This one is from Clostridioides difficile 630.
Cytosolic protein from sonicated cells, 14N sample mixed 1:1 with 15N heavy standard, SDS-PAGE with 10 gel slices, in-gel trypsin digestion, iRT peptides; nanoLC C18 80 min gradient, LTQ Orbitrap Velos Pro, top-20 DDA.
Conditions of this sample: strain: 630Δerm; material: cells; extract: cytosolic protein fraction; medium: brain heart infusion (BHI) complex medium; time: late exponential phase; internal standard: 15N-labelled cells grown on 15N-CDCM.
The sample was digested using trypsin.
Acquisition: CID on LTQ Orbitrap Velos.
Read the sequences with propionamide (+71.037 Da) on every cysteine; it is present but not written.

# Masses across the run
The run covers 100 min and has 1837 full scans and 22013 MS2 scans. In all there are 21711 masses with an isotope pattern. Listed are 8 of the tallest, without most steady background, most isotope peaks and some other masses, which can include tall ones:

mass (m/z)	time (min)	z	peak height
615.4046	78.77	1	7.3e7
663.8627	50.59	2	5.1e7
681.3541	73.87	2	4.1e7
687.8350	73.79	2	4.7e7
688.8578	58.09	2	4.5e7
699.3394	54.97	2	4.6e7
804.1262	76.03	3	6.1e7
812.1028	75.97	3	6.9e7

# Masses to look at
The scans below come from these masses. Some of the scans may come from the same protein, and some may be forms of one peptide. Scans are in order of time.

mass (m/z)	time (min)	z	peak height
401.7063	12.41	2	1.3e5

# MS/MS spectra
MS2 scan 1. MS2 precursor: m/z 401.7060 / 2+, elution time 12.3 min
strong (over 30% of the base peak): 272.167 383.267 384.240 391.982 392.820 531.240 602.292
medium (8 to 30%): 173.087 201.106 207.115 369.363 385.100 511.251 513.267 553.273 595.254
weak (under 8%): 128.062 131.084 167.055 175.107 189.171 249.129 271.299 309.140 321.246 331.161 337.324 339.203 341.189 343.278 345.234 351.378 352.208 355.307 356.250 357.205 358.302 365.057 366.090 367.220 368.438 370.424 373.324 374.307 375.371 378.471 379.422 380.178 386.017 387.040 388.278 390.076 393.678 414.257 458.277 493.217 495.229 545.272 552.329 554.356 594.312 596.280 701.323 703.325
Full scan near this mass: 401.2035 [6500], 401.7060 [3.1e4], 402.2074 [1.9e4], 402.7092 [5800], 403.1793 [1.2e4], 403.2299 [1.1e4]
Fragment matches: 272.167 = y2, 545.272 = y5, 602.292 = y6, 703.325 = y7, 531.240 = b6
Top hit: VTGSADPR
ID confidence: confident
Runners-up: nothing close

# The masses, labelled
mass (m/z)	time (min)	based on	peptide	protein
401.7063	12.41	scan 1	VTGSADPR	purL